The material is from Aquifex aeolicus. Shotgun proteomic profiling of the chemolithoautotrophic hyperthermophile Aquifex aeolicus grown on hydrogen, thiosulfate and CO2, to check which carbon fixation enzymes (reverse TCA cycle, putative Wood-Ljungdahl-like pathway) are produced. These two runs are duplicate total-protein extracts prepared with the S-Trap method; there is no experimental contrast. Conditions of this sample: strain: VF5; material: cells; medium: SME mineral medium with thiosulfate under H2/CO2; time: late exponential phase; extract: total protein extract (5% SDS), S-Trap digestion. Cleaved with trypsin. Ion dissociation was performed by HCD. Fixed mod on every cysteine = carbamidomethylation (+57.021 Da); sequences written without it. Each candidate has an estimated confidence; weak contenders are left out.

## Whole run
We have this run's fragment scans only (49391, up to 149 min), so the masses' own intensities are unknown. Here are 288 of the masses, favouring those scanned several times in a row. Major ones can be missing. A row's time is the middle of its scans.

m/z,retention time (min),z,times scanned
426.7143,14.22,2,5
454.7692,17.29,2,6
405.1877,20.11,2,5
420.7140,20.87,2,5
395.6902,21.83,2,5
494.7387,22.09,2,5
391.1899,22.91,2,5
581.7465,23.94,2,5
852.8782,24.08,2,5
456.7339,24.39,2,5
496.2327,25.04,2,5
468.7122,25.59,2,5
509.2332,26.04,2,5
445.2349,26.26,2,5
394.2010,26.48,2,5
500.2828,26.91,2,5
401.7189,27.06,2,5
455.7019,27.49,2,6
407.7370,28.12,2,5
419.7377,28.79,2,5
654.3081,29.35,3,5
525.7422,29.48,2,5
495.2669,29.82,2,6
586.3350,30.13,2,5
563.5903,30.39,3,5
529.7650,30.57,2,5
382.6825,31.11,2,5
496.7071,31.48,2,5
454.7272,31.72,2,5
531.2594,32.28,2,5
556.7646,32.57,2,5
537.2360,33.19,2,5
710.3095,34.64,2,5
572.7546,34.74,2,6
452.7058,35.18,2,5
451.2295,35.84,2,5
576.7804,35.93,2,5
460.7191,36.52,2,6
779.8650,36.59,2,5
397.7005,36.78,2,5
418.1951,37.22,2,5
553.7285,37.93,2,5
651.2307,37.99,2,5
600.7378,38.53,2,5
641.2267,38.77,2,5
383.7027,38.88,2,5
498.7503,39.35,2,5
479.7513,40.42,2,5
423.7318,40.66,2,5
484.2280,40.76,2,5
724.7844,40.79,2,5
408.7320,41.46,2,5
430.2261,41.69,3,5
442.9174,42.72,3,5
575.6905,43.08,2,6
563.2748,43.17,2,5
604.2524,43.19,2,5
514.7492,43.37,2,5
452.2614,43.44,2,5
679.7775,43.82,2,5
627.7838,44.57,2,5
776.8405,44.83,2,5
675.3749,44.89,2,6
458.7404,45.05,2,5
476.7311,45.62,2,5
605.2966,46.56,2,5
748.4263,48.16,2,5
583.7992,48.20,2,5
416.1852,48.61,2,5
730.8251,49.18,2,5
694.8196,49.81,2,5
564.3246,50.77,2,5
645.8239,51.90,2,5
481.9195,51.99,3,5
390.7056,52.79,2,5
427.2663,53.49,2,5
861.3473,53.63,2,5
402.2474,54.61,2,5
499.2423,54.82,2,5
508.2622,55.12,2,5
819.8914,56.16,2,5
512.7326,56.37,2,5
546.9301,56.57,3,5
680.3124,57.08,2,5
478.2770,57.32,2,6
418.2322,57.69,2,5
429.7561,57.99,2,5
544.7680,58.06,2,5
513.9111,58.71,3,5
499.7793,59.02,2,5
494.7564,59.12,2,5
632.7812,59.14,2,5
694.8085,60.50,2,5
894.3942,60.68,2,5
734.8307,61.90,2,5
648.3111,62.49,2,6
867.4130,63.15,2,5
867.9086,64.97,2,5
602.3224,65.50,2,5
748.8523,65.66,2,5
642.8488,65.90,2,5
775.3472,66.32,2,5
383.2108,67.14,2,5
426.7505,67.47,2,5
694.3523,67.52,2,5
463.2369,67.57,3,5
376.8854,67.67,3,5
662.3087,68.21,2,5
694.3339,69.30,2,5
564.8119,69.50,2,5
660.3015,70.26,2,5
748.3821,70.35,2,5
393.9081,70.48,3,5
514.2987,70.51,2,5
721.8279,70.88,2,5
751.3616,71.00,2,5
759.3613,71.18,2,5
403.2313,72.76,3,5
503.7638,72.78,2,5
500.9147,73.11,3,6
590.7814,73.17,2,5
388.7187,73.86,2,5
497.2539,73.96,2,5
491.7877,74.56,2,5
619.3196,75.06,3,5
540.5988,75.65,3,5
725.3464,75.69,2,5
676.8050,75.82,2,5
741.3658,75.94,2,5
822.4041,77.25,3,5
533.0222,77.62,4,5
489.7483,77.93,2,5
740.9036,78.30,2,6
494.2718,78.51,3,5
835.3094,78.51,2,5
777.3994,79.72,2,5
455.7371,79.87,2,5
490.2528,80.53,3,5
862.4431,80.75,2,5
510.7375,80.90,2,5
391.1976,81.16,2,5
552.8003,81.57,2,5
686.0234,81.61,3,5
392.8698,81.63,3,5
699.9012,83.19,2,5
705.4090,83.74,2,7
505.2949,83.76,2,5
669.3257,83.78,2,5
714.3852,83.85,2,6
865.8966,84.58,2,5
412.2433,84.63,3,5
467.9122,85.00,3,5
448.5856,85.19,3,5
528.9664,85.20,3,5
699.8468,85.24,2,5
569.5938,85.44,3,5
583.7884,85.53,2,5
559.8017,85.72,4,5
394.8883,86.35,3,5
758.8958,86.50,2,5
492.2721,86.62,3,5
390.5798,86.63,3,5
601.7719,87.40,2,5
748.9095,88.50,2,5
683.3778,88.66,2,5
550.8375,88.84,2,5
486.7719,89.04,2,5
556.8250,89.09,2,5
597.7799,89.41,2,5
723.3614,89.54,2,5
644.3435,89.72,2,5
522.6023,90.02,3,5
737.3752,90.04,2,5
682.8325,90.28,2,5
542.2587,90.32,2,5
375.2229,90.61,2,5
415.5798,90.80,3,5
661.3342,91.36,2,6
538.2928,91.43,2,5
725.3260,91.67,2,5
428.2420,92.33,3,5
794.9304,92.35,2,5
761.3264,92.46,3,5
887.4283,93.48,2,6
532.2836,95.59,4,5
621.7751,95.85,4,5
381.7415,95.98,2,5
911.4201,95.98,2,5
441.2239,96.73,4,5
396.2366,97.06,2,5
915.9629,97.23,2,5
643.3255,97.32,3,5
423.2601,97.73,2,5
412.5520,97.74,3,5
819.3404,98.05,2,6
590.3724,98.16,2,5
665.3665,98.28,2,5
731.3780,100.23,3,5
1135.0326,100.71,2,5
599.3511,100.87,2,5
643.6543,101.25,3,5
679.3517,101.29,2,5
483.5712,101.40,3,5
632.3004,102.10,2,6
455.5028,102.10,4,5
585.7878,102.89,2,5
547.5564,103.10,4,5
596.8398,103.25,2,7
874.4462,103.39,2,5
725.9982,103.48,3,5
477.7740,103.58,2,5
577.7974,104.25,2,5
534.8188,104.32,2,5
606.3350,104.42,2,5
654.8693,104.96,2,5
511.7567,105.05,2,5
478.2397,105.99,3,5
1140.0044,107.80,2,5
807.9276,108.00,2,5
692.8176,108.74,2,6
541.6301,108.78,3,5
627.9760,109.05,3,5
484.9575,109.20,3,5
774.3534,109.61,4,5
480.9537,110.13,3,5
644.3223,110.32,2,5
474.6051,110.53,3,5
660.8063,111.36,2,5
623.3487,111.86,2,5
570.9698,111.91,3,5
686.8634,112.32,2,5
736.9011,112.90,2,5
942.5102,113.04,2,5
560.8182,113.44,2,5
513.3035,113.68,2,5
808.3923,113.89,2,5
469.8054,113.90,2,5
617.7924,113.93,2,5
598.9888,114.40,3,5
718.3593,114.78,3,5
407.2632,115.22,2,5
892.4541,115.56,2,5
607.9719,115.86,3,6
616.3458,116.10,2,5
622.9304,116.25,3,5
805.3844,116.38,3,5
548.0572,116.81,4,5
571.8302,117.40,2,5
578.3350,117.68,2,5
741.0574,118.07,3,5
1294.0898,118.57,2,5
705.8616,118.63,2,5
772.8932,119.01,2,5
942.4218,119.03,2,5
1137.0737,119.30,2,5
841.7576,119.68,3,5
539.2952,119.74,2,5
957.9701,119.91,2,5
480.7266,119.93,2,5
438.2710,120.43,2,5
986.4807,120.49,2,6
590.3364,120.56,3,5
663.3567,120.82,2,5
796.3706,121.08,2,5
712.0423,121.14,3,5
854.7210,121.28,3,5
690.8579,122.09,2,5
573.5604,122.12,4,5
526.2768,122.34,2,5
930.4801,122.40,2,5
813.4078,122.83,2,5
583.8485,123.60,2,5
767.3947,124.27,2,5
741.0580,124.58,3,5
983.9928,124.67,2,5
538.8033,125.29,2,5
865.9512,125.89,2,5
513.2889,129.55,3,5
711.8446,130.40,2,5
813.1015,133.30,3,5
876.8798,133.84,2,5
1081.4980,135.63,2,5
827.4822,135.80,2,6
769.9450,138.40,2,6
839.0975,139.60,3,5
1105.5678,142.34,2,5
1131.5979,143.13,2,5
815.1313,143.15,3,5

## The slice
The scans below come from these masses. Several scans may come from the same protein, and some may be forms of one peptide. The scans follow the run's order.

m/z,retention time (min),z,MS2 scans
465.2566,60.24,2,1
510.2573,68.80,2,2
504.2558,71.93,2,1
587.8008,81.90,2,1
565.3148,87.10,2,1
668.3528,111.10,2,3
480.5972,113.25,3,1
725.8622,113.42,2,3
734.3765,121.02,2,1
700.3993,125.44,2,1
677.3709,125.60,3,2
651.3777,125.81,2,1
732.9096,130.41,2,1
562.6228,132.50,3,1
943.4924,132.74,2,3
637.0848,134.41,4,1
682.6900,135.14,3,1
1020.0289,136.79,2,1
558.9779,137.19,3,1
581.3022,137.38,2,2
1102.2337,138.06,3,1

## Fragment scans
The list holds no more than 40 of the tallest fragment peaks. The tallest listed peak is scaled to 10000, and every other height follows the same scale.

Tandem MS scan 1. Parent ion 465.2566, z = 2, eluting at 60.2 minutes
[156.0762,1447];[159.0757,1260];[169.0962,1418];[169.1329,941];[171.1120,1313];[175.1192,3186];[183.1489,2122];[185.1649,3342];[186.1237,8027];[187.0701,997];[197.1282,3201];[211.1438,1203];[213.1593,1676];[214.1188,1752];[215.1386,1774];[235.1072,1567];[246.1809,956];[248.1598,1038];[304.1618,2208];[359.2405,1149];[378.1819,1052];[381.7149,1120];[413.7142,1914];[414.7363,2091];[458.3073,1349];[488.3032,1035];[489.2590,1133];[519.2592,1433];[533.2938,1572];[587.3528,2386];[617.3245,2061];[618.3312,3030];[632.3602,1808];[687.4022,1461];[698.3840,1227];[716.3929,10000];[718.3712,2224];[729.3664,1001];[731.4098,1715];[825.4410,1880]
Plausible peptides:
#1 NVEEVLAR (0.99)
Source protein: Glutamine--fructose-6-phosphate aminotransferase [isomerizing] (glmS, O66648)
Identified fragments:
[156.0762,1447] = ?;[159.0757,1260] = ?;[169.0962,1418] = ?;[169.1329,941] = ?;[171.1120,1313] = ?;[175.1192,3186] = y1;[183.1489,2122] = ?;[185.1649,3342] = ?;[186.1237,8027] = a2;[187.0701,997] = ?;[197.1282,3201] = ?;[211.1438,1203] = ?;[213.1593,1676] = ?;[214.1188,1752] = b2;[215.1386,1774] = ?;[235.1072,1567] = ?;[246.1809,956] = ?;[248.1598,1038] = ?;[304.1618,2208] = ?;[359.2405,1149] = y3;[378.1819,1052] = ?;[381.7149,1120] = ?;[413.7142,1914] = ?;[414.7363,2091] = ?;[458.3073,1349] = y4;[488.3032,1035] = ?;[489.2590,1133] = ?;[519.2592,1433] = ?;[533.2938,1572] = ?;[587.3528,2386] = y5;[617.3245,2061] = ?;[618.3312,3030] = ?;[632.3602,1808] = ?;[687.4022,1461] = ?;[698.3840,1227] = y6-18;[716.3929,10000] = y6;[718.3712,2224] = ?;[729.3664,1001] = ?;[731.4098,1715] = ?;[825.4410,1880] = ?

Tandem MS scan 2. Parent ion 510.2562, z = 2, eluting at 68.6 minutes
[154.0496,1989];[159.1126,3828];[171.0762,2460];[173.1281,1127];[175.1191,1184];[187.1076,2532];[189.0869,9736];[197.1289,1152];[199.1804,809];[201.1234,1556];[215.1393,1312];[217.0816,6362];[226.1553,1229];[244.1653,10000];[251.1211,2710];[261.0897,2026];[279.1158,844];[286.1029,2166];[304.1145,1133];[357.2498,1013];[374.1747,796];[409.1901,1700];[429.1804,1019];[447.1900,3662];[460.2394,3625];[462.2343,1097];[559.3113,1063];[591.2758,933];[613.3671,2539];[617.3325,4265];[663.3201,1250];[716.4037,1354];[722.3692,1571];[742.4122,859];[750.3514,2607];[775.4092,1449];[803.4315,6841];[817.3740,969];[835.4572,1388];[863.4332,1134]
Plausible peptides:
#1 SESVMEIPK (0.99)
Source protein: Glutamine--fructose-6-phosphate aminotransferase [isomerizing] (glmS, O66648)
Identified fragments:
[154.0496,1989] = ?;[159.1126,3828] = int SV-28;[171.0762,2460] = ?;[173.1281,1127] = ?;[175.1191,1184] = ?;[187.1076,2532] = int SV;[189.0869,9736] = a2;[197.1289,1152] = ?;[199.1804,809] = ?;[201.1234,1556] = ?;[215.1393,1312] = ?;[217.0816,6362] = b2;[226.1553,1229] = y2-18;[244.1653,10000] = y2;[251.1211,2710] = ?;[261.0897,2026] = int ME;[279.1158,844] = ?;[286.1029,2166] = b3-18;[304.1145,1133] = b3;[357.2498,1013] = y3;[374.1747,796] = int MEI;[409.1901,1700] = ?;[429.1804,1019] = ?;[447.1900,3662] = int ESVM;[460.2394,3625] = ?;[462.2343,1097] = ?;[559.3113,1063] = ?;[591.2758,933] = ?;[613.3671,2539] = ?;[617.3325,4265] = y5;[663.3201,1250] = ?;[716.4037,1354] = y6;[722.3692,1571] = ?;[742.4122,859] = ?;[750.3514,2607] = ?;[775.4092,1449] = ?;[803.4315,6841] = y7;[817.3740,969] = ?;[835.4572,1388] = ?;[863.4332,1134] = ?

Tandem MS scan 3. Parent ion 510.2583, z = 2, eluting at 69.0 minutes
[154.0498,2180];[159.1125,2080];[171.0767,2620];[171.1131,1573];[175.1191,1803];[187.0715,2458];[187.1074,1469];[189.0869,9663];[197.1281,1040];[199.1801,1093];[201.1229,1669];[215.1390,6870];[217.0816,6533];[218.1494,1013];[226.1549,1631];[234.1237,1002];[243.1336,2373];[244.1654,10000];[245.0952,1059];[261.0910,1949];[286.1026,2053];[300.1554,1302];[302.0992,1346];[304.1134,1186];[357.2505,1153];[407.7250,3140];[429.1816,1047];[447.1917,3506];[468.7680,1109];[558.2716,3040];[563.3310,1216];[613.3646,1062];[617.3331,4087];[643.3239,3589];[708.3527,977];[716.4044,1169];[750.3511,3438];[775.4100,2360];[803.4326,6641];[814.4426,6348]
The same precursor as scan 2 and at about the same time. Recurring here: scan 2's b2, b3, y2, y3, y5, y6 and y7.
Plausible peptides:
#1 SESVMEIPK (0.99)
Source protein: Glutamine--fructose-6-phosphate aminotransferase [isomerizing] (glmS, O66648)
Identified fragments:
[154.0498,2180] = ?;[159.1125,2080] = ?;[171.0767,2620] = ?;[171.1131,1573] = ?;[175.1191,1803] = ?;[187.0715,2458] = ?;[187.1074,1469] = ?;[189.0869,9663] = a2;[197.1281,1040] = ?;[199.1801,1093] = ?;[201.1229,1669] = ?;[215.1390,6870] = ?;[217.0816,6533] = b2;[218.1494,1013] = ?;[226.1549,1631] = y2-18;[234.1237,1002] = ?;[243.1336,2373] = ?;[244.1654,10000] = y2;[245.0952,1059] = ?;[261.0910,1949] = ?;[286.1026,2053] = b3-18;[300.1554,1302] = ?;[302.0992,1346] = ?;[304.1134,1186] = b3;[357.2505,1153] = y3;[407.7250,3140] = ?;[429.1816,1047] = ?;[447.1917,3506] = int ESVM;[468.7680,1109] = ?;[558.2716,3040] = ?;[563.3310,1216] = ?;[613.3646,1062] = ?;[617.3331,4087] = y5;[643.3239,3589] = ?;[708.3527,977] = ?;[716.4044,1169] = y6;[750.3511,3438] = ?;[775.4100,2360] = ?;[803.4326,6641] = y7;[814.4426,6348] = ?

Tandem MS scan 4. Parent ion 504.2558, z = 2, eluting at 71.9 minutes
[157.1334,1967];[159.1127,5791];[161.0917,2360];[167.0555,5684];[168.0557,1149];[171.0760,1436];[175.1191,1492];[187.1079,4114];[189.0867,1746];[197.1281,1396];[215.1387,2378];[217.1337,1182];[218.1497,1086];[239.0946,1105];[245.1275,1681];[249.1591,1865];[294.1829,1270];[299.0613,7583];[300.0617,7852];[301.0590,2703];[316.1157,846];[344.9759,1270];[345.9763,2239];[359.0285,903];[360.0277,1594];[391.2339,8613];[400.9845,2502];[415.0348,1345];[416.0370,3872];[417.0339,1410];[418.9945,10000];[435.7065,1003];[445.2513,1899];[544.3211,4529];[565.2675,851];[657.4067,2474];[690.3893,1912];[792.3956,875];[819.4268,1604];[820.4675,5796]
Plausible peptides:
#1 STEDAIPFK (0.95)
Source protein: Glutamine--fructose-6-phosphate aminotransferase [isomerizing] (glmS, O66648)
Identified fragments:
[157.1334,1967] = ?;[159.1127,5791] = ?;[161.0917,2360] = a2;[167.0555,5684] = ?;[168.0557,1149] = ?;[171.0760,1436] = b2-18;[175.1191,1492] = ?;[187.1079,4114] = ?;[189.0867,1746] = b2;[197.1281,1396] = ?;[215.1387,2378] = ?;[217.1337,1182] = ?;[218.1497,1086] = ?;[239.0946,1105] = ?;[245.1275,1681] = ?;[249.1591,1865] = ?;[294.1829,1270] = y2;[299.0613,7583] = ?;[300.0617,7852] = ?;[301.0590,2703] = ?;[316.1157,846] = ?;[344.9759,1270] = ?;[345.9763,2239] = ?;[359.0285,903] = ?;[360.0277,1594] = ?;[391.2339,8613] = y3;[400.9845,2502] = ?;[415.0348,1345] = ?;[416.0370,3872] = ?;[417.0339,1410] = ?;[418.9945,10000] = ?;[435.7065,1003] = ?;[445.2513,1899] = ?;[544.3211,4529] = ?;[565.2675,851] = ?;[657.4067,2474] = ?;[690.3893,1912] = y6;[792.3956,875] = ?;[819.4268,1604] = y7;[820.4675,5796] = ?

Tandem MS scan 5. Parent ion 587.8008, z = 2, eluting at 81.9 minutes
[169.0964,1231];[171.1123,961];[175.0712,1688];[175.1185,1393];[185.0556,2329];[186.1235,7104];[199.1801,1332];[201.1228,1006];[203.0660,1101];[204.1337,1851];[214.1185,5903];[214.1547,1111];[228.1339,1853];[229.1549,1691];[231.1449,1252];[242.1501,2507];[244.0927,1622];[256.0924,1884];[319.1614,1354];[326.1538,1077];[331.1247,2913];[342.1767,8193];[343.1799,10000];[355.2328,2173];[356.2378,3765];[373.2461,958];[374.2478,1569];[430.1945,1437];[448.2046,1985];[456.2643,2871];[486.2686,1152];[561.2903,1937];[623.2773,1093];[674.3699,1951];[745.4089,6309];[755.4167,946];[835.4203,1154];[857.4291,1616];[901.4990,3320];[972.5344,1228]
Plausible peptides:
#1 DSAGVALIEDGK (0.99)
Source protein: Glutamine--fructose-6-phosphate aminotransferase [isomerizing] (glmS, O66648)
Identified fragments:
[169.0964,1231] = ?;[171.1123,961] = ?;[175.0712,1688] = a2;[175.1185,1393] = ?;[185.0556,2329] = b2-18;[186.1235,7104] = y2-18;[199.1801,1332] = ?;[201.1228,1006] = ?;[203.0660,1101] = b2;[204.1337,1851] = y2;[214.1185,5903] = ?;[214.1547,1111] = ?;[228.1339,1853] = int AGV;[229.1549,1691] = ?;[231.1449,1252] = ?;[242.1501,2507] = ?;[244.0927,1622] = ?;[256.0924,1884] = b3-18;[319.1614,1354] = y3;[326.1538,1077] = ?;[331.1247,2913] = b4;[342.1767,8193] = ?;[343.1799,10000] = ?;[355.2328,2173] = ?;[356.2378,3765] = ?;[373.2461,958] = ?;[374.2478,1569] = ?;[430.1945,1437] = b5;[448.2046,1985] = y4;[456.2643,2871] = ?;[486.2686,1152] = ?;[561.2903,1937] = y5;[623.2773,1093] = ?;[674.3699,1951] = y6;[745.4089,6309] = y7;[755.4167,946] = ?;[835.4203,1154] = ?;[857.4291,1616] = ?;[901.4990,3320] = y9;[972.5344,1228] = y10

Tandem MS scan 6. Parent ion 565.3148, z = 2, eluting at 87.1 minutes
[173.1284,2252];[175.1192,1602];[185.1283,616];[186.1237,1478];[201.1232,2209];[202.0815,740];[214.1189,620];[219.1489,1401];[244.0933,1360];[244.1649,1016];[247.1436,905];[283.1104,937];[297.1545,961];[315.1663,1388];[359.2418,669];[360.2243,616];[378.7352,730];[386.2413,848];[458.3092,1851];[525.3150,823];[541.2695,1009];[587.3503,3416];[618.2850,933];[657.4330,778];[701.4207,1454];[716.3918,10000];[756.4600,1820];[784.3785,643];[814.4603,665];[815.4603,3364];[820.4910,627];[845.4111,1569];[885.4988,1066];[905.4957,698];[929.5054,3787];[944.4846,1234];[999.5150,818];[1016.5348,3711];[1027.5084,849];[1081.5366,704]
Compared with scan 1, this peptide measures about 200.12 Da heavier. Recurring here: that scan's y1, y3, y4, y5 and y6.
Plausible peptides:
#1 LSNVEEVLAR (0.99)
Source protein: Glutamine--fructose-6-phosphate aminotransferase [isomerizing] (glmS, O66648)
Identified fragments:
[173.1284,2252] = a2;[175.1192,1602] = y1;[185.1283,616] = int LA;[186.1237,1478] = int NV-28;[201.1232,2209] = b2;[202.0815,740] = int SN;[214.1189,620] = int NV;[219.1489,1401] = ?;[244.0933,1360] = ?;[244.1649,1016] = ?;[247.1436,905] = ?;[283.1104,937] = ?;[297.1545,961] = b3-18;[315.1663,1388] = b3;[359.2418,669] = y3;[360.2243,616] = ?;[378.7352,730] = ?;[386.2413,848] = ?;[458.3092,1851] = y4;[525.3150,823] = ?;[541.2695,1009] = ?;[587.3503,3416] = y5;[618.2850,933] = ?;[657.4330,778] = ?;[701.4207,1454] = ?;[716.3918,10000] = y6;[756.4600,1820] = ?;[784.3785,643] = ?;[814.4603,665] = ?;[815.4603,3364] = y7;[820.4910,627] = ?;[845.4111,1569] = ?;[885.4988,1066] = ?;[905.4957,698] = ?;[929.5054,3787] = y8;[944.4846,1234] = ?;[999.5150,818] = y9-17;[1016.5348,3711] = y9;[1027.5084,849] = ?;[1081.5366,704] = ?

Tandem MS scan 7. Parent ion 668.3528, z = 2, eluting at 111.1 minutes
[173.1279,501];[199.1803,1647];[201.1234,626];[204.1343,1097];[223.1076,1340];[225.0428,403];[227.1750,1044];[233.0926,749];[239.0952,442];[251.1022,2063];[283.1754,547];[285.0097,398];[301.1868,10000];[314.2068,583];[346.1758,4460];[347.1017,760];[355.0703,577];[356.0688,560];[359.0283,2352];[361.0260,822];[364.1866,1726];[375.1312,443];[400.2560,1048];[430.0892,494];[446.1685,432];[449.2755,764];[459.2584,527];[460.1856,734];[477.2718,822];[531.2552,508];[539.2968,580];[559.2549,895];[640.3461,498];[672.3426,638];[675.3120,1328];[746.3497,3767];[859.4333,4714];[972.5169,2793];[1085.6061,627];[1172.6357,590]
Plausible peptides:
#1 YSIILACDVPGK (0.99)
Source protein: DUF302 domain-containing protein (aq_1802, O67670)
Identified fragments:
[173.1279,501] = int SI-28;[199.1803,1647] = int II-28;[201.1234,626] = int SI;[204.1343,1097] = y2;[223.1076,1340] = a2;[225.0428,403] = ?;[227.1750,1044] = int II;[233.0926,749] = b2-18;[239.0952,442] = ?;[251.1022,2063] = b2;[283.1754,547] = y3-18;[285.0097,398] = ?;[301.1868,10000] = y3;[314.2068,583] = int SII;[346.1758,4460] = b3-18;[347.1017,760] = int ACD;[355.0703,577] = ?;[356.0688,560] = ?;[359.0283,2352] = ?;[361.0260,822] = ?;[364.1866,1726] = b3;[375.1312,443] = int CDV;[400.2560,1048] = y4;[430.0892,494] = ?;[446.1685,432] = int ACDV;[449.2755,764] = a4;[459.2584,527] = b4-18;[460.1856,734] = int LACD;[477.2718,822] = b4;[531.2552,508] = ?;[539.2968,580] = ?;[559.2549,895] = ?;[640.3461,498] = ?;[672.3426,638] = ?;[675.3120,1328] = y6;[746.3497,3767] = y7;[859.4333,4714] = y8;[972.5169,2793] = y9;[1085.6061,627] = y10;[1172.6357,590] = y11

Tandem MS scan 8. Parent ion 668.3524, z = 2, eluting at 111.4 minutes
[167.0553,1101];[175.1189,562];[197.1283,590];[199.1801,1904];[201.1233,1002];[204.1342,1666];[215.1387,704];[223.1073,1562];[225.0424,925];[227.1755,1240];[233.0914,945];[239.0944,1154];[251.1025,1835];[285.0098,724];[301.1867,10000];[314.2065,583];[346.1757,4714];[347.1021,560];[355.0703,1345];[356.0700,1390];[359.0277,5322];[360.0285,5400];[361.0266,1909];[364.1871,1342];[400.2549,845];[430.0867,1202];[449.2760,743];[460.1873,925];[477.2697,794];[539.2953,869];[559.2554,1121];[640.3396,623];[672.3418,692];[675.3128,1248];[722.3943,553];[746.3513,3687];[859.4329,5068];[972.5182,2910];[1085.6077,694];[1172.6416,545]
Same precursor as scan 7 and at about the same time. Recurring here: that scan's y3, y4, y6, y7, y8, y9, y10 and y11.
Plausible peptides:
#1 YSIILACDVPGK (0.99)
Source protein: DUF302 domain-containing protein (aq_1802, O67670)
Identified fragments:
[167.0553,1101] = ?;[175.1189,562] = ?;[197.1283,590] = int VP;[199.1801,1904] = int II-28;[201.1233,1002] = int SI;[204.1342,1666] = y2;[215.1387,704] = ?;[223.1073,1562] = a2;[225.0424,925] = ?;[227.1755,1240] = int II;[233.0914,945] = b2-18;[239.0944,1154] = ?;[251.1025,1835] = b2;[285.0098,724] = ?;[301.1867,10000] = y3;[314.2065,583] = int SII;[346.1757,4714] = b3-18;[347.1021,560] = int ACD;[355.0703,1345] = ?;[356.0700,1390] = ?;[359.0277,5322] = ?;[360.0285,5400] = ?;[361.0266,1909] = ?;[364.1871,1342] = b3;[400.2549,845] = y4;[430.0867,1202] = ?;[449.2760,743] = a4;[460.1873,925] = int LACD;[477.2697,794] = b4;[539.2953,869] = ?;[559.2554,1121] = ?;[640.3396,623] = ?;[672.3418,692] = ?;[675.3128,1248] = y6;[722.3943,553] = ?;[746.3513,3687] = y7;[859.4329,5068] = y8;[972.5182,2910] = y9;[1085.6077,694] = y10;[1172.6416,545] = y11

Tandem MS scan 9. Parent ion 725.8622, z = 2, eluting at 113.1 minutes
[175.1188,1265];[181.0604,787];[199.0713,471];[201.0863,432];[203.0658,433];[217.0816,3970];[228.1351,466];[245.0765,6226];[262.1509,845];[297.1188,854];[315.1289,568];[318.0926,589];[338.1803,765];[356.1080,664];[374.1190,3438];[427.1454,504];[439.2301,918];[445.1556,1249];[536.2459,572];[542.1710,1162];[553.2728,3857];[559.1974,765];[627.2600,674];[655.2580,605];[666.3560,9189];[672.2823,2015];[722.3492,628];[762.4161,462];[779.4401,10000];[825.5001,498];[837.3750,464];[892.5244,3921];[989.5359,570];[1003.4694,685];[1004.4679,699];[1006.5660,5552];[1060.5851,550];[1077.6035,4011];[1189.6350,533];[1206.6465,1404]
Plausible peptides:
#1 DEEANLIINTYR (0.99)
Source protein: DUF302 domain-containing protein (aq_1802, O67670)
Identified fragments:
[175.1188,1265] = y1;[181.0604,787] = ?;[199.0713,471] = ?;[201.0863,432] = int EA;[203.0658,433] = ?;[217.0816,3970] = a2;[228.1351,466] = int NL;[245.0765,6226] = b2;[262.1509,845] = ?;[297.1188,854] = int EAN-18;[315.1289,568] = int EAN;[318.0926,589] = ?;[338.1803,765] = y2;[356.1080,664] = b3-18;[374.1190,3438] = b3;[427.1454,504] = b4-18;[439.2301,918] = y3;[445.1556,1249] = b4;[536.2459,572] = y4-17;[542.1710,1162] = b5-17;[553.2728,3857] = y4;[559.1974,765] = b5;[627.2600,674] = ?;[655.2580,605] = b6-17;[666.3560,9189] = y5;[672.2823,2015] = b6;[722.3492,628] = ?;[762.4161,462] = y6-17;[779.4401,10000] = y6;[825.5001,498] = ?;[837.3750,464] = ?;[892.5244,3921] = y7;[989.5359,570] = y8-17;[1003.4694,685] = ?;[1004.4679,699] = ?;[1006.5660,5552] = y8;[1060.5851,550] = y9-17;[1077.6035,4011] = y9;[1189.6350,533] = ?;[1206.6465,1404] = y10

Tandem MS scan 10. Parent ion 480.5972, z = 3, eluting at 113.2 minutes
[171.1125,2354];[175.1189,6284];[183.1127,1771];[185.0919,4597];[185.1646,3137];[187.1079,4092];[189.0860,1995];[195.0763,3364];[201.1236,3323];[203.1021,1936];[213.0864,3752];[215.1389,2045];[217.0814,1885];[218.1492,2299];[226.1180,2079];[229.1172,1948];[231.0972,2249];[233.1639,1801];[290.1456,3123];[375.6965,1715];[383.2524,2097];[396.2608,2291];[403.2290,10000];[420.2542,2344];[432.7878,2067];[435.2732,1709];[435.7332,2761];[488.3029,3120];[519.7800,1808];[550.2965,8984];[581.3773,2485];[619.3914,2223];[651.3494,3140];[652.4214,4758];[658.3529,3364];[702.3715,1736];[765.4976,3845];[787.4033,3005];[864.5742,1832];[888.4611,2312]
Plausible peptides:
#1 ETDTEVIAHLIAK (0.99)
Source protein: Glutamine--fructose-6-phosphate aminotransferase [isomerizing] (glmS, O66648)
Identified fragments:
[171.1125,2354] = ?;[175.1189,6284] = ?;[183.1127,1771] = ?;[185.0919,4597] = ?;[185.1646,3137] = ?;[187.1079,4092] = ?;[189.0860,1995] = ?;[195.0763,3364] = ?;[201.1236,3323] = y2-17;[203.1021,1936] = a2;[213.0864,3752] = b2-18;[215.1389,2045] = ?;[217.0814,1885] = ?;[218.1492,2299] = y2;[226.1180,2079] = ?;[229.1172,1948] = ?;[231.0972,2249] = b2;[233.1639,1801] = ?;[290.1456,3123] = ?;[375.6965,1715] = ?;[383.2524,2097] = y7^2;[396.2608,2291] = ?;[403.2290,10000] = ?;[420.2542,2344] = ?;[432.7878,2067] = y8^2;[435.2732,1709] = int IAHL;[435.7332,2761] = ?;[488.3029,3120] = y9-18^2;[519.7800,1808] = ?;[550.2965,8984] = ?;[581.3773,2485] = y5;[619.3914,2223] = ?;[651.3494,3140] = ?;[652.4214,4758] = y6;[658.3529,3364] = ?;[702.3715,1736] = ?;[765.4976,3845] = y7;[787.4033,3005] = ?;[864.5742,1832] = y8;[888.4611,2312] = ?

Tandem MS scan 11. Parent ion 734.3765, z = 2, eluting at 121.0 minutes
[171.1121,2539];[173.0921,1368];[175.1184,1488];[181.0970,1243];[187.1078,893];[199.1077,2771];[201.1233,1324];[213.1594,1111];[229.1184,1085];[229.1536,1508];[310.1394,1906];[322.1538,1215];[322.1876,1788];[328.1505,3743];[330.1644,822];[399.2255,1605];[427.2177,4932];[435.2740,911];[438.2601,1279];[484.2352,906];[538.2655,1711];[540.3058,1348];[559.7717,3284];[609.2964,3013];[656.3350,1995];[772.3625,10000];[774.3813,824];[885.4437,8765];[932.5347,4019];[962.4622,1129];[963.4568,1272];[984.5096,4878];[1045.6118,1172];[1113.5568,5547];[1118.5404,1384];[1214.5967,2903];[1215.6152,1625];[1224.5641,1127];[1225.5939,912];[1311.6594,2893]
Plausible peptides:
#1 GVPTEVIYASEFR (0.99)
Source protein: Glutamine--fructose-6-phosphate aminotransferase [isomerizing] (glmS, O66648)
Identified fragments:
[171.1121,2539] = int PT-28;[173.0921,1368] = ?;[175.1184,1488] = y1;[181.0970,1243] = int PT-18;[187.1078,893] = ?;[199.1077,2771] = int PT;[201.1233,1324] = int EV-28;[213.1594,1111] = int VI;[229.1184,1085] = int EV;[229.1536,1508] = ?;[310.1394,1906] = int PTE-18;[322.1538,1215] = ?;[322.1876,1788] = y2;[328.1505,3743] = int PTE;[330.1644,822] = int TEV;[399.2255,1605] = ?;[427.2177,4932] = int VPTE;[435.2740,911] = ?;[438.2601,1279] = ?;[484.2352,906] = b5;[538.2655,1711] = y4;[540.3058,1348] = int PTEVI;[559.7717,3284] = ?;[609.2964,3013] = y5;[656.3350,1995] = y11^2;[772.3625,10000] = y6;[774.3813,824] = ?;[885.4437,8765] = y7;[932.5347,4019] = ?;[962.4622,1129] = ?;[963.4568,1272] = ?;[984.5096,4878] = y8;[1045.6118,1172] = ?;[1113.5568,5547] = y9;[1118.5404,1384] = ?;[1214.5967,2903] = y10;[1215.6152,1625] = ?;[1224.5641,1127] = ?;[1225.5939,912] = ?;[1311.6594,2893] = y11

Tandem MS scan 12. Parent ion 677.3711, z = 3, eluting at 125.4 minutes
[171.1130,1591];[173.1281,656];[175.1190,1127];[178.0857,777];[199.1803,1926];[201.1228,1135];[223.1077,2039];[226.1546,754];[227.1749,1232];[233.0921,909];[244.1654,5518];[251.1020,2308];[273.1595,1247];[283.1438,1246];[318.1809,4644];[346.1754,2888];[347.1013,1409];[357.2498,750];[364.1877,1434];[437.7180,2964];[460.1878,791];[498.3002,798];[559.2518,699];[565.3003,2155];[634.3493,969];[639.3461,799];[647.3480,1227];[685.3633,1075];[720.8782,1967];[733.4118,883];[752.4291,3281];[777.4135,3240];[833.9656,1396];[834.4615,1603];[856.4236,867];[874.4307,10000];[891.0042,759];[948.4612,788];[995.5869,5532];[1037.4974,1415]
Relative to scan 7, this peptide measures about 694.40 Da heavier. Recurring here: scan 7's b2 and b3. Moved by the same mass: that scan's y3 to 995.5869 (y9 here).
Plausible peptides:
#1 YSIILACDVPGKENILPK (0.90)
Source protein: DUF302 domain-containing protein (aq_1802, O67670)
Identified fragments:
[171.1130,1591] = ?;[173.1281,656] = ?;[175.1190,1127] = ?;[178.0857,777] = ?;[199.1803,1926] = ?;[201.1228,1135] = ?;[223.1077,2039] = a2;[226.1546,754] = y2-18;[227.1749,1232] = ?;[233.0921,909] = b2-18;[244.1654,5518] = y2;[251.1020,2308] = b2;[273.1595,1247] = ?;[283.1438,1246] = ?;[318.1809,4644] = ?;[346.1754,2888] = b3-18;[347.1013,1409] = int ACD;[357.2498,750] = y3;[364.1877,1434] = b3;[437.7180,2964] = ?;[460.1878,791] = int LACD;[498.3002,798] = y9^2;[559.2518,699] = ?;[565.3003,2155] = ?;[634.3493,969] = ?;[639.3461,799] = int PGKENI;[647.3480,1227] = ?;[685.3633,1075] = y12^2;[720.8782,1967] = y13^2;[733.4118,883] = ?;[752.4291,3281] = ?;[777.4135,3240] = y14^2;[833.9656,1396] = y15^2;[834.4615,1603] = y15^2 iso1;[856.4236,867] = ?;[874.4307,10000] = ?;[891.0042,759] = ?;[948.4612,788] = ?;[995.5869,5532] = y9;[1037.4974,1415] = ?

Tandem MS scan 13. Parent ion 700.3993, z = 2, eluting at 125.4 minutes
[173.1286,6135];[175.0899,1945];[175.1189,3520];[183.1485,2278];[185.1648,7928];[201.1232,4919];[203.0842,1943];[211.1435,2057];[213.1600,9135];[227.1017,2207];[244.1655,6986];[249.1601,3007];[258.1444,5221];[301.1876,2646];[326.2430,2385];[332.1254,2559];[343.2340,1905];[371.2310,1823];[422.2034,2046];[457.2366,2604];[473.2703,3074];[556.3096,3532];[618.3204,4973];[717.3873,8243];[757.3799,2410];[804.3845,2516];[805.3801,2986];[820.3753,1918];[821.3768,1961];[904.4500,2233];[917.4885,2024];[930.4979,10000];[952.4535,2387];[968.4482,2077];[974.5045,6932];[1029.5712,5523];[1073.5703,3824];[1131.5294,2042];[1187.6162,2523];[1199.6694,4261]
Plausible peptides:
#1 TVGLVNVVGSAIDR (0.99)
Source protein: Glutamine--fructose-6-phosphate aminotransferase [isomerizing] (glmS, O66648)
Identified fragments:
[173.1286,6135] = a2;[175.0899,1945] = ?;[175.1189,3520] = y1;[183.1485,2278] = ?;[185.1648,7928] = ?;[201.1232,4919] = b2;[203.0842,1943] = ?;[211.1435,2057] = ?;[213.1600,9135] = ?;[227.1017,2207] = ?;[244.1655,6986] = ?;[249.1601,3007] = ?;[258.1444,5221] = b3;[301.1876,2646] = ?;[326.2430,2385] = ?;[332.1254,2559] = ?;[343.2340,1905] = a4;[371.2310,1823] = b4;[422.2034,2046] = ?;[457.2366,2604] = y4-17;[473.2703,3074] = ?;[556.3096,3532] = ?;[618.3204,4973] = y6;[717.3873,8243] = y7;[757.3799,2410] = ?;[804.3845,2516] = ?;[805.3801,2986] = ?;[820.3753,1918] = ?;[821.3768,1961] = ?;[904.4500,2233] = ?;[917.4885,2024] = ?;[930.4979,10000] = y9;[952.4535,2387] = ?;[968.4482,2077] = ?;[974.5045,6932] = ?;[1029.5712,5523] = y10;[1073.5703,3824] = ?;[1131.5294,2042] = ?;[1187.6162,2523] = ?;[1199.6694,4261] = y12

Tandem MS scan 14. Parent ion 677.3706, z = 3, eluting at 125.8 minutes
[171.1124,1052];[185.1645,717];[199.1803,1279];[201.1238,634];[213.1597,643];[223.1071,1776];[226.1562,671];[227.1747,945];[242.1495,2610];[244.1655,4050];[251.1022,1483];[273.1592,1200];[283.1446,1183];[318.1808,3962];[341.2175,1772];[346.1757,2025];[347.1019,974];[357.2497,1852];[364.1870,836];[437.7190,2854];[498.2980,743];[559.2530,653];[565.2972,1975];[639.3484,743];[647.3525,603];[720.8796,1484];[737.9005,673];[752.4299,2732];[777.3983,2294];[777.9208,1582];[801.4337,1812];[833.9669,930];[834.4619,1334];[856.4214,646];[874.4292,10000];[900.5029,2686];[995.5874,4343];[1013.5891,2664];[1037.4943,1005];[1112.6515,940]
Same precursor as scan 12 and at about the same time. Shared peaks include scan 12's b2, b3, y2, y3, y9, y9^2, y13^2 and y15^2.
Plausible peptides:
#1 YSIILACDVPGKENILPK (0.90)
Source protein: DUF302 domain-containing protein (aq_1802, O67670)
Identified fragments:
[171.1124,1052] = ?;[185.1645,717] = ?;[199.1803,1279] = ?;[201.1238,634] = ?;[213.1597,643] = ?;[223.1071,1776] = a2;[226.1562,671] = y2-18;[227.1747,945] = ?;[242.1495,2610] = ?;[244.1655,4050] = y2;[251.1022,1483] = b2;[273.1592,1200] = ?;[283.1446,1183] = ?;[318.1808,3962] = ?;[341.2175,1772] = int NIL;[346.1757,2025] = b3-18;[347.1019,974] = int ACD;[357.2497,1852] = y3;[364.1870,836] = b3;[437.7190,2854] = ?;[498.2980,743] = y9^2;[559.2530,653] = ?;[565.2972,1975] = ?;[639.3484,743] = int PGKENI;[647.3525,603] = ?;[720.8796,1484] = y13^2;[737.9005,673] = ?;[752.4299,2732] = ?;[777.3983,2294] = ?;[777.9208,1582] = ?;[801.4337,1812] = ?;[833.9669,930] = y15^2;[834.4619,1334] = y15^2 iso1;[856.4214,646] = ?;[874.4292,10000] = ?;[900.5029,2686] = ?;[995.5874,4343] = y9;[1013.5891,2664] = ?;[1037.4943,1005] = ?;[1112.6515,940] = ?

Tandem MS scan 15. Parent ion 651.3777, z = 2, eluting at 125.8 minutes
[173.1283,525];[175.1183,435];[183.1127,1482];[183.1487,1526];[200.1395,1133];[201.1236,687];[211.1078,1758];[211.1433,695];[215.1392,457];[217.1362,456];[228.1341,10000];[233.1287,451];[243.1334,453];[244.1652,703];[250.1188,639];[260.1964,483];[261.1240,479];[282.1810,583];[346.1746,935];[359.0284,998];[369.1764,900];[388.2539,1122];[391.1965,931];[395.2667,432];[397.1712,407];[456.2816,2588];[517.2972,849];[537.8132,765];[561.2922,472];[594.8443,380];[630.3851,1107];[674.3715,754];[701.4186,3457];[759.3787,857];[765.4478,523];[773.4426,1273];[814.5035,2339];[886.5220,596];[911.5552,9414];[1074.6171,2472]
Plausible peptides:
#1 LNYPIALEGALK (0.99)
Source protein: Glutamine--fructose-6-phosphate aminotransferase [isomerizing] (glmS, O66648)
Identified fragments:
[173.1283,525] = ?;[175.1183,435] = ?;[183.1127,1482] = ?;[183.1487,1526] = int PI-28;[200.1395,1133] = a2;[201.1236,687] = ?;[211.1078,1758] = b2-17;[211.1433,695] = int PI;[215.1392,457] = int LE-28;[217.1362,456] = ?;[228.1341,10000] = b2;[233.1287,451] = int YP-28;[243.1334,453] = int LE;[244.1652,703] = ?;[250.1188,639] = ?;[260.1964,483] = y2;[261.1240,479] = int YP;[282.1810,583] = int PIA;[346.1746,935] = ?;[359.0284,998] = ?;[369.1764,900] = ?;[388.2539,1122] = y4;[391.1965,931] = b3;[395.2667,432] = int PIAL;[397.1712,407] = ?;[456.2816,2588] = y9^2;[517.2972,849] = y5;[537.8132,765] = y10^2;[561.2922,472] = ?;[594.8443,380] = ?;[630.3851,1107] = y6;[674.3715,754] = ?;[701.4186,3457] = y7;[759.3787,857] = ?;[765.4478,523] = ?;[773.4426,1273] = ?;[814.5035,2339] = y8;[886.5220,596] = ?;[911.5552,9414] = y9;[1074.6171,2472] = y10

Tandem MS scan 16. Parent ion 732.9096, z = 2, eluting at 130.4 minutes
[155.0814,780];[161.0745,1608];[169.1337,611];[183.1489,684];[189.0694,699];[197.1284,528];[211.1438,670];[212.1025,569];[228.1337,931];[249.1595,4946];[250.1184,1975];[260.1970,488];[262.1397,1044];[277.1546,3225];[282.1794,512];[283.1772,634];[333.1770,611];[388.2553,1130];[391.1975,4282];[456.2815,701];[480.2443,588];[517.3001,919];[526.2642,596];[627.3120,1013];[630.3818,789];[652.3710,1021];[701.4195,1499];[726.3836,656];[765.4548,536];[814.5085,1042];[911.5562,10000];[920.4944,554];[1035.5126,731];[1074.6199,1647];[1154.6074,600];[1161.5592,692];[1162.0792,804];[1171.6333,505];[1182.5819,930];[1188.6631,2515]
Against scan 15, this peptide measures about 163.06 Da heavier. The peaks in common include that scan's y4, y5, y6, y7, y8, y9, y9^2 and y10. Moved by the same mass: that scan's b2 to 391.1975 (b3 here).
Plausible peptides:
#1 YLNYPIALEGALK (0.99)
Source protein: Glutamine--fructose-6-phosphate aminotransferase [isomerizing] (glmS, O66648)
Identified fragments:
[155.0814,780] = ?;[161.0745,1608] = ?;[169.1337,611] = ?;[183.1489,684] = int PI-28;[189.0694,699] = ?;[197.1284,528] = ?;[211.1438,670] = int PI;[212.1025,569] = ?;[228.1337,931] = int LN;[249.1595,4946] = a2;[250.1184,1975] = ?;[260.1970,488] = y2;[262.1397,1044] = ?;[277.1546,3225] = b2;[282.1794,512] = int PIA;[283.1772,634] = ?;[333.1770,611] = ?;[388.2553,1130] = y4;[391.1975,4282] = b3;[456.2815,701] = y9^2;[480.2443,588] = ?;[517.3001,919] = y5;[526.2642,596] = ?;[627.3120,1013] = ?;[630.3818,789] = y6;[652.3710,1021] = ?;[701.4195,1499] = y7;[726.3836,656] = ?;[765.4548,536] = ?;[814.5085,1042] = y8;[911.5562,10000] = y9;[920.4944,554] = ?;[1035.5126,731] = ?;[1074.6199,1647] = y10;[1154.6074,600] = ?;[1161.5592,692] = ?;[1162.0792,804] = ?;[1171.6333,505] = y11-17;[1182.5819,930] = ?;[1188.6631,2515] = y11

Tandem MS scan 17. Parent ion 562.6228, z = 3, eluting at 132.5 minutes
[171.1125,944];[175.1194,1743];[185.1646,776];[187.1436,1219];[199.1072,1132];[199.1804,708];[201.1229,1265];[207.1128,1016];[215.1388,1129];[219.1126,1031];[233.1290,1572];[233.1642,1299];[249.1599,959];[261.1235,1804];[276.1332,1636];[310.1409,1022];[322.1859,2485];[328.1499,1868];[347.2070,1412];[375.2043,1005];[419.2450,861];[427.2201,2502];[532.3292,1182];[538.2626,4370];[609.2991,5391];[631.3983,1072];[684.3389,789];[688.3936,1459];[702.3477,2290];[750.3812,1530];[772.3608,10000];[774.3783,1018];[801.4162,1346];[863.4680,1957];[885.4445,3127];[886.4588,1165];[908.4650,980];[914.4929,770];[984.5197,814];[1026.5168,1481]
Compared with scan 11, the neutral mass is about 218.11 Da heavier. Recurring here: scan 11's y1, y2, y4, y5, y6, y7 and y8. Moved by the same mass: that scan's b5 to 702.3477 (b7 here).
Plausible peptides:
#1 FAGVPTEVIYASEFR (0.99)
Source protein: Glutamine--fructose-6-phosphate aminotransferase [isomerizing] (glmS, O66648)
Identified fragments:
[171.1125,944] = int PT-28;[175.1194,1743] = y1;[185.1646,776] = ?;[187.1436,1219] = ?;[199.1072,1132] = int PT;[199.1804,708] = ?;[201.1229,1265] = ?;[207.1128,1016] = ?;[215.1388,1129] = ?;[219.1126,1031] = b2;[233.1290,1572] = ?;[233.1642,1299] = ?;[249.1599,959] = ?;[261.1235,1804] = y4-17^2;[276.1332,1636] = b3;[310.1409,1022] = int PTE-18;[322.1859,2485] = y2;[328.1499,1868] = int PTE;[347.2070,1412] = a4;[375.2043,1005] = b4;[419.2450,861] = ?;[427.2201,2502] = int VPTE;[532.3292,1182] = ?;[538.2626,4370] = y4;[609.2991,5391] = y5;[631.3983,1072] = ?;[684.3389,789] = b7-18;[688.3936,1459] = ?;[702.3477,2290] = b7;[750.3812,1530] = ?;[772.3608,10000] = y6;[774.3783,1018] = ?;[801.4162,1346] = b8;[863.4680,1957] = ?;[885.4445,3127] = y7;[886.4588,1165] = ?;[908.4650,980] = ?;[914.4929,770] = b9;[984.5197,814] = y8;[1026.5168,1481] = ?

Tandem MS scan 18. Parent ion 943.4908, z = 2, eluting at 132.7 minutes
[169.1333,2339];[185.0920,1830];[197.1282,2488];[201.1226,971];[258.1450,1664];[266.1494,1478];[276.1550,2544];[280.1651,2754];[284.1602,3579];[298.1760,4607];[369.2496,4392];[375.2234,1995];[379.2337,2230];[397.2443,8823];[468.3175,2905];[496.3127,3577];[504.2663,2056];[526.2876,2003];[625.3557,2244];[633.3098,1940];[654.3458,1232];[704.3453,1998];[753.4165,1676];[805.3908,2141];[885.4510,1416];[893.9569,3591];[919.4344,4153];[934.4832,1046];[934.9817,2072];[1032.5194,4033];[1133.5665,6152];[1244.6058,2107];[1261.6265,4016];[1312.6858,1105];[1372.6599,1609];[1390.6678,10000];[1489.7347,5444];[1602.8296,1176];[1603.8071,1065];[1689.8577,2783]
Plausible peptides:
#1 VPSLVEQTLNTAEEVEK (0.99)
Source protein: Glutamine--fructose-6-phosphate aminotransferase [isomerizing] (glmS, O66648)
Identified fragments:
[169.1333,2339] = a2;[185.0920,1830] = int PS;[197.1282,2488] = b2;[201.1226,971] = int SL;[258.1450,1664] = y2-18;[266.1494,1478] = b3-18;[276.1550,2544] = y2;[280.1651,2754] = int PSL-18;[284.1602,3579] = b3;[298.1760,4607] = int PSL;[369.2496,4392] = a4;[375.2234,1995] = y3;[379.2337,2230] = b4-18;[397.2443,8823] = b4;[468.3175,2905] = a5;[496.3127,3577] = b5;[504.2663,2056] = y4;[526.2876,2003] = int PSLVE;[625.3557,2244] = b6;[633.3098,1940] = y5;[654.3458,1232] = int PSLVEQ;[704.3453,1998] = y6;[753.4165,1676] = b7;[805.3908,2141] = y7;[885.4510,1416] = y16-17^2;[893.9569,3591] = y16^2;[919.4344,4153] = y8;[934.4832,1046] = parent-18^2;[934.9817,2072] = parent-17^2;[1032.5194,4033] = y9;[1133.5665,6152] = y10;[1244.6058,2107] = y11-17;[1261.6265,4016] = y11;[1312.6858,1105] = ?;[1372.6599,1609] = y12-18;[1390.6678,10000] = y12;[1489.7347,5444] = y13;[1602.8296,1176] = y14;[1603.8071,1065] = ?;[1689.8577,2783] = y15

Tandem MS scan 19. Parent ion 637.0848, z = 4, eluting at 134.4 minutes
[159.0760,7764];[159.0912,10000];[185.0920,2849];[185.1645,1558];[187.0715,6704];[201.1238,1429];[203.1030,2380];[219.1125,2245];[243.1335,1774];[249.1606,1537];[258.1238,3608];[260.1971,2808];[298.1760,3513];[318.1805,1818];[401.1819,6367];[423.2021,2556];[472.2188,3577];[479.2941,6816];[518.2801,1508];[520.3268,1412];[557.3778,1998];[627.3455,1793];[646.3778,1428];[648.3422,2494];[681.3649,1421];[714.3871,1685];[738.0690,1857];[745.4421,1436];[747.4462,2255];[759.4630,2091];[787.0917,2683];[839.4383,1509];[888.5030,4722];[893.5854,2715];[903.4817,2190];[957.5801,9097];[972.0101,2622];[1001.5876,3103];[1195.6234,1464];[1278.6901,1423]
Plausible peptides:
#1 GEFAVVHN(+0.98)GIIENYLELKEELK (0.90)
Source protein: Glutamine--fructose-6-phosphate aminotransferase [isomerizing] (glmS, O66648)
Identified fragments:
[159.0760,7764] = a2;[159.0912,10000] = ?;[185.0920,2849] = ?;[185.1645,1558] = ?;[187.0715,6704] = b2;[201.1238,1429] = ?;[203.1030,2380] = ?;[219.1125,2245] = ?;[243.1335,1774] = ?;[249.1606,1537] = ?;[258.1238,3608] = ?;[260.1971,2808] = y2;[298.1760,3513] = ?;[318.1805,1818] = int FAV;[401.1819,6367] = ?;[423.2021,2556] = int HN(+0.98)GI;[472.2188,3577] = ?;[479.2941,6816] = ?;[518.2801,1508] = y4;[520.3268,1412] = ?;[557.3778,1998] = ?;[627.3455,1793] = ?;[646.3778,1428] = y5;[648.3422,2494] = y16^3;[681.3649,1421] = y17^3;[714.3871,1685] = y18^3;[738.0690,1857] = y19^3;[745.4421,1436] = ?;[747.4462,2255] = ?;[759.4630,2091] = y6;[787.0917,2683] = y20^3;[839.4383,1509] = ?;[888.5030,4722] = y7;[893.5854,2715] = ?;[903.4817,2190] = y15^2;[957.5801,9097] = ?;[972.0101,2622] = y16^2;[1001.5876,3103] = y8;[1195.6234,1464] = ?;[1278.6901,1423] = y10

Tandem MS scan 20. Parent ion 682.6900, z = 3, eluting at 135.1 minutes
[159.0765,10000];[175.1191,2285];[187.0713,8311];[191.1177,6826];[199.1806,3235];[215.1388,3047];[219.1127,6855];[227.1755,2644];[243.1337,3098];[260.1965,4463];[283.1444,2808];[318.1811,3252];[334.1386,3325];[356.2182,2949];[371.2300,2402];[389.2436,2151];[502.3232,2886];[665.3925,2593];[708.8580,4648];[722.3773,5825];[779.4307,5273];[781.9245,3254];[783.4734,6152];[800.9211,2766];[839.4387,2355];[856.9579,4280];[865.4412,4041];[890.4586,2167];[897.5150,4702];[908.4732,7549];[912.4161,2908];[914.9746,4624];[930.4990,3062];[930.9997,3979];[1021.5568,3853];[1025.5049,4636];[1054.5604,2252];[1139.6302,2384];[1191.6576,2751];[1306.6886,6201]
Relative to scan 19, this peptide measures about 499.26 Da lighter. Shared peaks include that scan's b2 and y2. Moved by the same mass, divided by the ion's charge: scan 19's y7 to 389.2436 (y3 here), y8 to 502.3232 (y4 here), y10 to 779.4307 (y6 here), y16^2 to 722.3773 (y12^2 here).
Plausible peptides:
#1 GEFAVVHN(+0.98)GIIENYLELK (0.99)
Source protein: Glutamine--fructose-6-phosphate aminotransferase [isomerizing] (glmS, O66648)
Identified fragments:
[159.0765,10000] = a2;[175.1191,2285] = ?;[187.0713,8311] = b2;[191.1177,6826] = int FA-28;[199.1806,3235] = int II-28;[215.1388,3047] = int IE-28;[219.1127,6855] = int FA;[227.1755,2644] = int II;[243.1337,3098] = int IE;[260.1965,4463] = y2;[283.1444,2808] = ?;[318.1811,3252] = int FAV;[334.1386,3325] = b3;[356.2182,2949] = int IIE;[371.2300,2402] = y3-18;[389.2436,2151] = y3;[502.3232,2886] = y4;[665.3925,2593] = y5;[708.8580,4648] = ?;[722.3773,5825] = y12^2;[779.4307,5273] = y6;[781.9245,3254] = ?;[783.4734,6152] = ?;[800.9211,2766] = ?;[839.4387,2355] = ?;[856.9579,4280] = y15^2;[865.4412,4041] = ?;[890.4586,2167] = y7-18;[897.5150,4702] = ?;[908.4732,7549] = y7;[912.4161,2908] = b9;[914.9746,4624] = ?;[930.4990,3062] = y16^2;[930.9997,3979] = y16^2 iso1;[1021.5568,3853] = y8;[1025.5049,4636] = b10;[1054.5604,2252] = ?;[1139.6302,2384] = ?;[1191.6576,2751] = y10;[1306.6886,6201] = y11

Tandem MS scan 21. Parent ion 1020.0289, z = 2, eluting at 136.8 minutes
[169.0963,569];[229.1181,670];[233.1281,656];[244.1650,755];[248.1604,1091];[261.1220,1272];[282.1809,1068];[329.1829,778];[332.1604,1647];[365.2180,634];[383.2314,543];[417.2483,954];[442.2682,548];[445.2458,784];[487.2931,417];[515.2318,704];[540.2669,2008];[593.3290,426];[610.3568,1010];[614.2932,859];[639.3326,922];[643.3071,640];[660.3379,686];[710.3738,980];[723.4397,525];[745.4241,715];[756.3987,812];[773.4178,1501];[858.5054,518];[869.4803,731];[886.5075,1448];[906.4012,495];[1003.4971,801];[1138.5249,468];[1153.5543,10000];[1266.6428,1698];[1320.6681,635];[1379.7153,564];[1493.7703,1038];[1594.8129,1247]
Plausible peptides:
#1 YPALTNLIPCSVAVYETK (0.99)
Source protein: DUF302 domain-containing protein (aq_1802, O67670)
Identified fragments:
[169.0963,569] = int PA;[229.1181,670] = ?;[233.1281,656] = a2;[244.1650,755] = ?;[248.1604,1091] = y2;[261.1220,1272] = b2;[282.1809,1068] = int PAL;[329.1829,778] = int LTN;[332.1604,1647] = b3;[365.2180,634] = ?;[383.2314,543] = int PALT;[417.2483,954] = a4;[442.2682,548] = int LTNL;[445.2458,784] = b4;[487.2931,417] = ?;[515.2318,704] = int PCSVA;[540.2669,2008] = y4;[593.3290,426] = ?;[610.3568,1010] = int PALTNL;[614.2932,859] = int PCSVAV;[639.3326,922] = y5;[643.3071,640] = b6-17;[660.3379,686] = b6;[710.3738,980] = y6;[723.4397,525] = ?;[745.4241,715] = a7;[756.3987,812] = b7-17;[773.4178,1501] = b7;[858.5054,518] = a8;[869.4803,731] = b8-17;[886.5075,1448] = b8;[906.4012,495] = ?;[1003.4971,801] = ?;[1138.5249,468] = ?;[1153.5543,10000] = y10;[1266.6428,1698] = y11;[1320.6681,635] = ?;[1379.7153,564] = y12;[1493.7703,1038] = y13;[1594.8129,1247] = y14

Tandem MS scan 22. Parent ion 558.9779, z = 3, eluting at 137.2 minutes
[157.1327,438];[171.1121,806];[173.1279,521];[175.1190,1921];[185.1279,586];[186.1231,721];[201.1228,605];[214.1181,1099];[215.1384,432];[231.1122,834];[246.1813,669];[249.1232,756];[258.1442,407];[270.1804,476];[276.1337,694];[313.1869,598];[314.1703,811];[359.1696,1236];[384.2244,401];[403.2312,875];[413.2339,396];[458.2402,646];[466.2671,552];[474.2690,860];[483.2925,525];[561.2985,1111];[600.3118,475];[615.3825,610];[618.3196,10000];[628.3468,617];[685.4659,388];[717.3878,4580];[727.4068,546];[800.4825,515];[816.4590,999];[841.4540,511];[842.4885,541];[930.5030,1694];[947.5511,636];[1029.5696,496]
Against scan 13, the neutral mass is about 275.13 Da heavier. The peaks in common include that scan's y1, y6, y7, y9 and y10.
Plausible peptides:
#1 GAFTVGLVNVVGSAIDR (0.99)
Source protein: Glutamine--fructose-6-phosphate aminotransferase [isomerizing] (glmS, O66648)
Identified fragments:
[157.1327,438] = int AI-28;[171.1121,806] = int GL;[173.1279,521] = int TV-28;[175.1190,1921] = y1;[185.1279,586] = int AI;[186.1231,721] = int VN-28;[201.1228,605] = int TV;[214.1181,1099] = int VN;[215.1384,432] = ?;[231.1122,834] = int FT-18;[246.1813,669] = ?;[249.1232,756] = int FT;[258.1442,407] = int TVG;[270.1804,476] = int VGL;[276.1337,694] = b3;[313.1869,598] = int VNV;[314.1703,811] = ?;[359.1696,1236] = b4-18;[384.2244,401] = int GLVN;[403.2312,875] = y3;[413.2339,396] = ?;[458.2402,646] = b5-18;[466.2671,552] = ?;[474.2690,860] = y4;[483.2925,525] = ?;[561.2985,1111] = y5;[600.3118,475] = y6-18;[615.3825,610] = ?;[618.3196,10000] = y6;[628.3468,617] = b7-18;[685.4659,388] = ?;[717.3878,4580] = y7;[727.4068,546] = b8-18;[800.4825,515] = ?;[816.4590,999] = y8;[841.4540,511] = b9-18;[842.4885,541] = ?;[930.5030,1694] = y9;[947.5511,636] = ?;[1029.5696,496] = y10

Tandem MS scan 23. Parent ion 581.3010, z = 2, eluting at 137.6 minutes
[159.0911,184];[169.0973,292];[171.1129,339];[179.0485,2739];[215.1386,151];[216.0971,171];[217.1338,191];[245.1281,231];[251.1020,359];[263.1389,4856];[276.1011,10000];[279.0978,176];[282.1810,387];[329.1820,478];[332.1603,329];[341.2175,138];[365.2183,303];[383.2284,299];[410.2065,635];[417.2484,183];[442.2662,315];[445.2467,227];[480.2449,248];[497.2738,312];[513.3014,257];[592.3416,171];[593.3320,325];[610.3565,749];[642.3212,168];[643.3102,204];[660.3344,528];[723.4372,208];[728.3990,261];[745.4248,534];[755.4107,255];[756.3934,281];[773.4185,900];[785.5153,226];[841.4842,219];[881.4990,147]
Against scan 21, the neutral mass is about 877.46 Da lighter. Shared peaks include scan 21's b3, b4, b6 and b7. Shifted by that mass: that scan's y10 to 276.1011 (y2 here).
Plausible peptides:
#1 YPALTNLIPC (0.99)
Source protein: DUF302 domain-containing protein (aq_1802, O67670)
Identified fragments:
[159.0911,184] = ?;[169.0973,292] = int PA;[171.1129,339] = ?;[179.0485,2739] = y1;[215.1386,151] = int LT;[216.0971,171] = int TN;[217.1338,191] = ?;[245.1281,231] = ?;[251.1020,359] = ?;[263.1389,4856] = ?;[276.1011,10000] = y2;[279.0978,176] = ?;[282.1810,387] = int PAL;[329.1820,478] = int LTN;[332.1603,329] = b3;[341.2175,138] = int NLI;[365.2183,303] = ?;[383.2284,299] = int PALT;[410.2065,635] = ?;[417.2484,183] = a4;[442.2662,315] = int LTNL;[445.2467,227] = b4;[480.2449,248] = ?;[497.2738,312] = int PALTN;[513.3014,257] = ?;[592.3416,171] = ?;[593.3320,325] = ?;[610.3565,749] = int PALTNL;[642.3212,168] = b6-18;[643.3102,204] = b6-17;[660.3344,528] = b6;[723.4372,208] = ?;[728.3990,261] = ?;[745.4248,534] = a7;[755.4107,255] = b7-18;[756.3934,281] = b7-17;[773.4185,900] = b7;[785.5153,226] = ?;[841.4842,219] = ?;[881.4990,147] = ?

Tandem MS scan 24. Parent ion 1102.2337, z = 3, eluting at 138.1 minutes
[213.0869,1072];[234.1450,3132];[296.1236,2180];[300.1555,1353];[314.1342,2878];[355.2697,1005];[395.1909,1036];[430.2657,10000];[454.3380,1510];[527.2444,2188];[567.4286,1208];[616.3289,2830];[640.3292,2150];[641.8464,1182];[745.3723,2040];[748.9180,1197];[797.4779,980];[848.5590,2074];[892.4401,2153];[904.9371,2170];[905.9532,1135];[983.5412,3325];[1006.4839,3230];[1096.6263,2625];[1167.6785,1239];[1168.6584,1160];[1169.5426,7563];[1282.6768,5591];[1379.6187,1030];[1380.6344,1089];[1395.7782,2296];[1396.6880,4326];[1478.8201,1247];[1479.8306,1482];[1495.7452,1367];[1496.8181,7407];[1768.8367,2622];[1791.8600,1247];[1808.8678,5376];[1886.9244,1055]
Plausible peptides:
#1 KIIVLDDGEIADLTPDTVNIYNFEGEPVSK (0.99)
Source protein: Glutamine--fructose-6-phosphate aminotransferase [isomerizing] (glmS, O66648)
Identified fragments:
[213.0869,1072] = int PD;[234.1450,3132] = y2;[296.1236,2180] = int TPD-18;[300.1555,1353] = y6-17^2;[314.1342,2878] = int TPD;[355.2697,1005] = b3;[395.1909,1036] = ?;[430.2657,10000] = y4;[454.3380,1510] = b4;[527.2444,2188] = int PDTVN;[567.4286,1208] = b5;[616.3289,2830] = y6;[640.3292,2150] = int PDTVNI;[641.8464,1182] = b12^2;[745.3723,2040] = y7;[748.9180,1197] = b14^2;[797.4779,980] = b7;[848.5590,2074] = ?;[892.4401,2153] = y8;[904.9371,2170] = y16^2;[905.9532,1135] = ?;[983.5412,3325] = b9;[1006.4839,3230] = y9;[1096.6263,2625] = b10;[1167.6785,1239] = ?;[1168.6584,1160] = ?;[1169.5426,7563] = y10;[1282.6768,5591] = b12;[1379.6187,1030] = ?;[1380.6344,1089] = ?;[1395.7782,2296] = b13;[1396.6880,4326] = ?;[1478.8201,1247] = b14-18;[1479.8306,1482] = b14-18 iso1;[1495.7452,1367] = y13;[1496.8181,7407] = b14;[1768.8367,2622] = ?;[1791.8600,1247] = y16-17;[1808.8678,5376] = y16;[1886.9244,1055] = ?

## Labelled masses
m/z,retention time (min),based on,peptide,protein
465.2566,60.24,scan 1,NVEEVLAR,glmS
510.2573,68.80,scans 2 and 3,SESVMEIPK,glmS
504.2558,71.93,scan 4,STEDAIPFK,glmS
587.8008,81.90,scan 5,DSAGVALIEDGK,glmS
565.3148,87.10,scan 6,LSNVEEVLAR,glmS
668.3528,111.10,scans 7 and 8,YSIILACDVPGK,DUF302 domain-containing protein (O67670)
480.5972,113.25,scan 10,ETDTEVIAHLIAK,glmS
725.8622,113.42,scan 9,DEEANLIINTYR,DUF302 domain-containing protein (O67670)
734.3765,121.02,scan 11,GVPTEVIYASEFR,glmS
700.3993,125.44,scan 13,TVGLVNVVGSAIDR,glmS
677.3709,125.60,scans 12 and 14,YSIILACDVPGKENILPK,DUF302 domain-containing protein (O67670)
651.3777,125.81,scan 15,LNYPIALEGALK,glmS
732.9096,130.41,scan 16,YLNYPIALEGALK,glmS
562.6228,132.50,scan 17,FAGVPTEVIYASEFR,glmS
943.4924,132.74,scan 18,VPSLVEQTLNTAEEVEK,glmS
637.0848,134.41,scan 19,GEFAVVHN(+0.98)GIIENYLELKEELK,glmS
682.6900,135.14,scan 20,GEFAVVHN(+0.98)GIIENYLELK,glmS
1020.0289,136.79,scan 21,YPALTNLIPCSVAVYETK,DUF302 domain-containing protein (O67670)
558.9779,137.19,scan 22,GAFTVGLVNVVGSAIDR,glmS
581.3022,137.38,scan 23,YPALTNLIPC,DUF302 domain-containing protein (O67670)
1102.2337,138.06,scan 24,KIIVLDDGEIADLTPDTVNIYNFEGEPVSK,glmS

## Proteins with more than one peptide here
- Scans 1, 2, 3, 4, 5, 6, 10, 11, 13, 15, 16, 17, 18, 19, 20, 22 and 24: 16 peptides of Glutamine--fructose-6-phosphate aminotransferase [isomerizing] (glmS, O66648). These scans cover residues 30-41, 93-114, 123-135, 202-231, 272-280, 309-323, 358-374, 424-440, 457-469, 514-523 and 542-550 of its 592 residues.
- Scans 7, 8, 9, 12, 14, 21 and 23: 5 peptides of DUF302 domain-containing protein (aq_1802, O67670). These scans cover residues 82-117 and 140-151 of its 162 residues.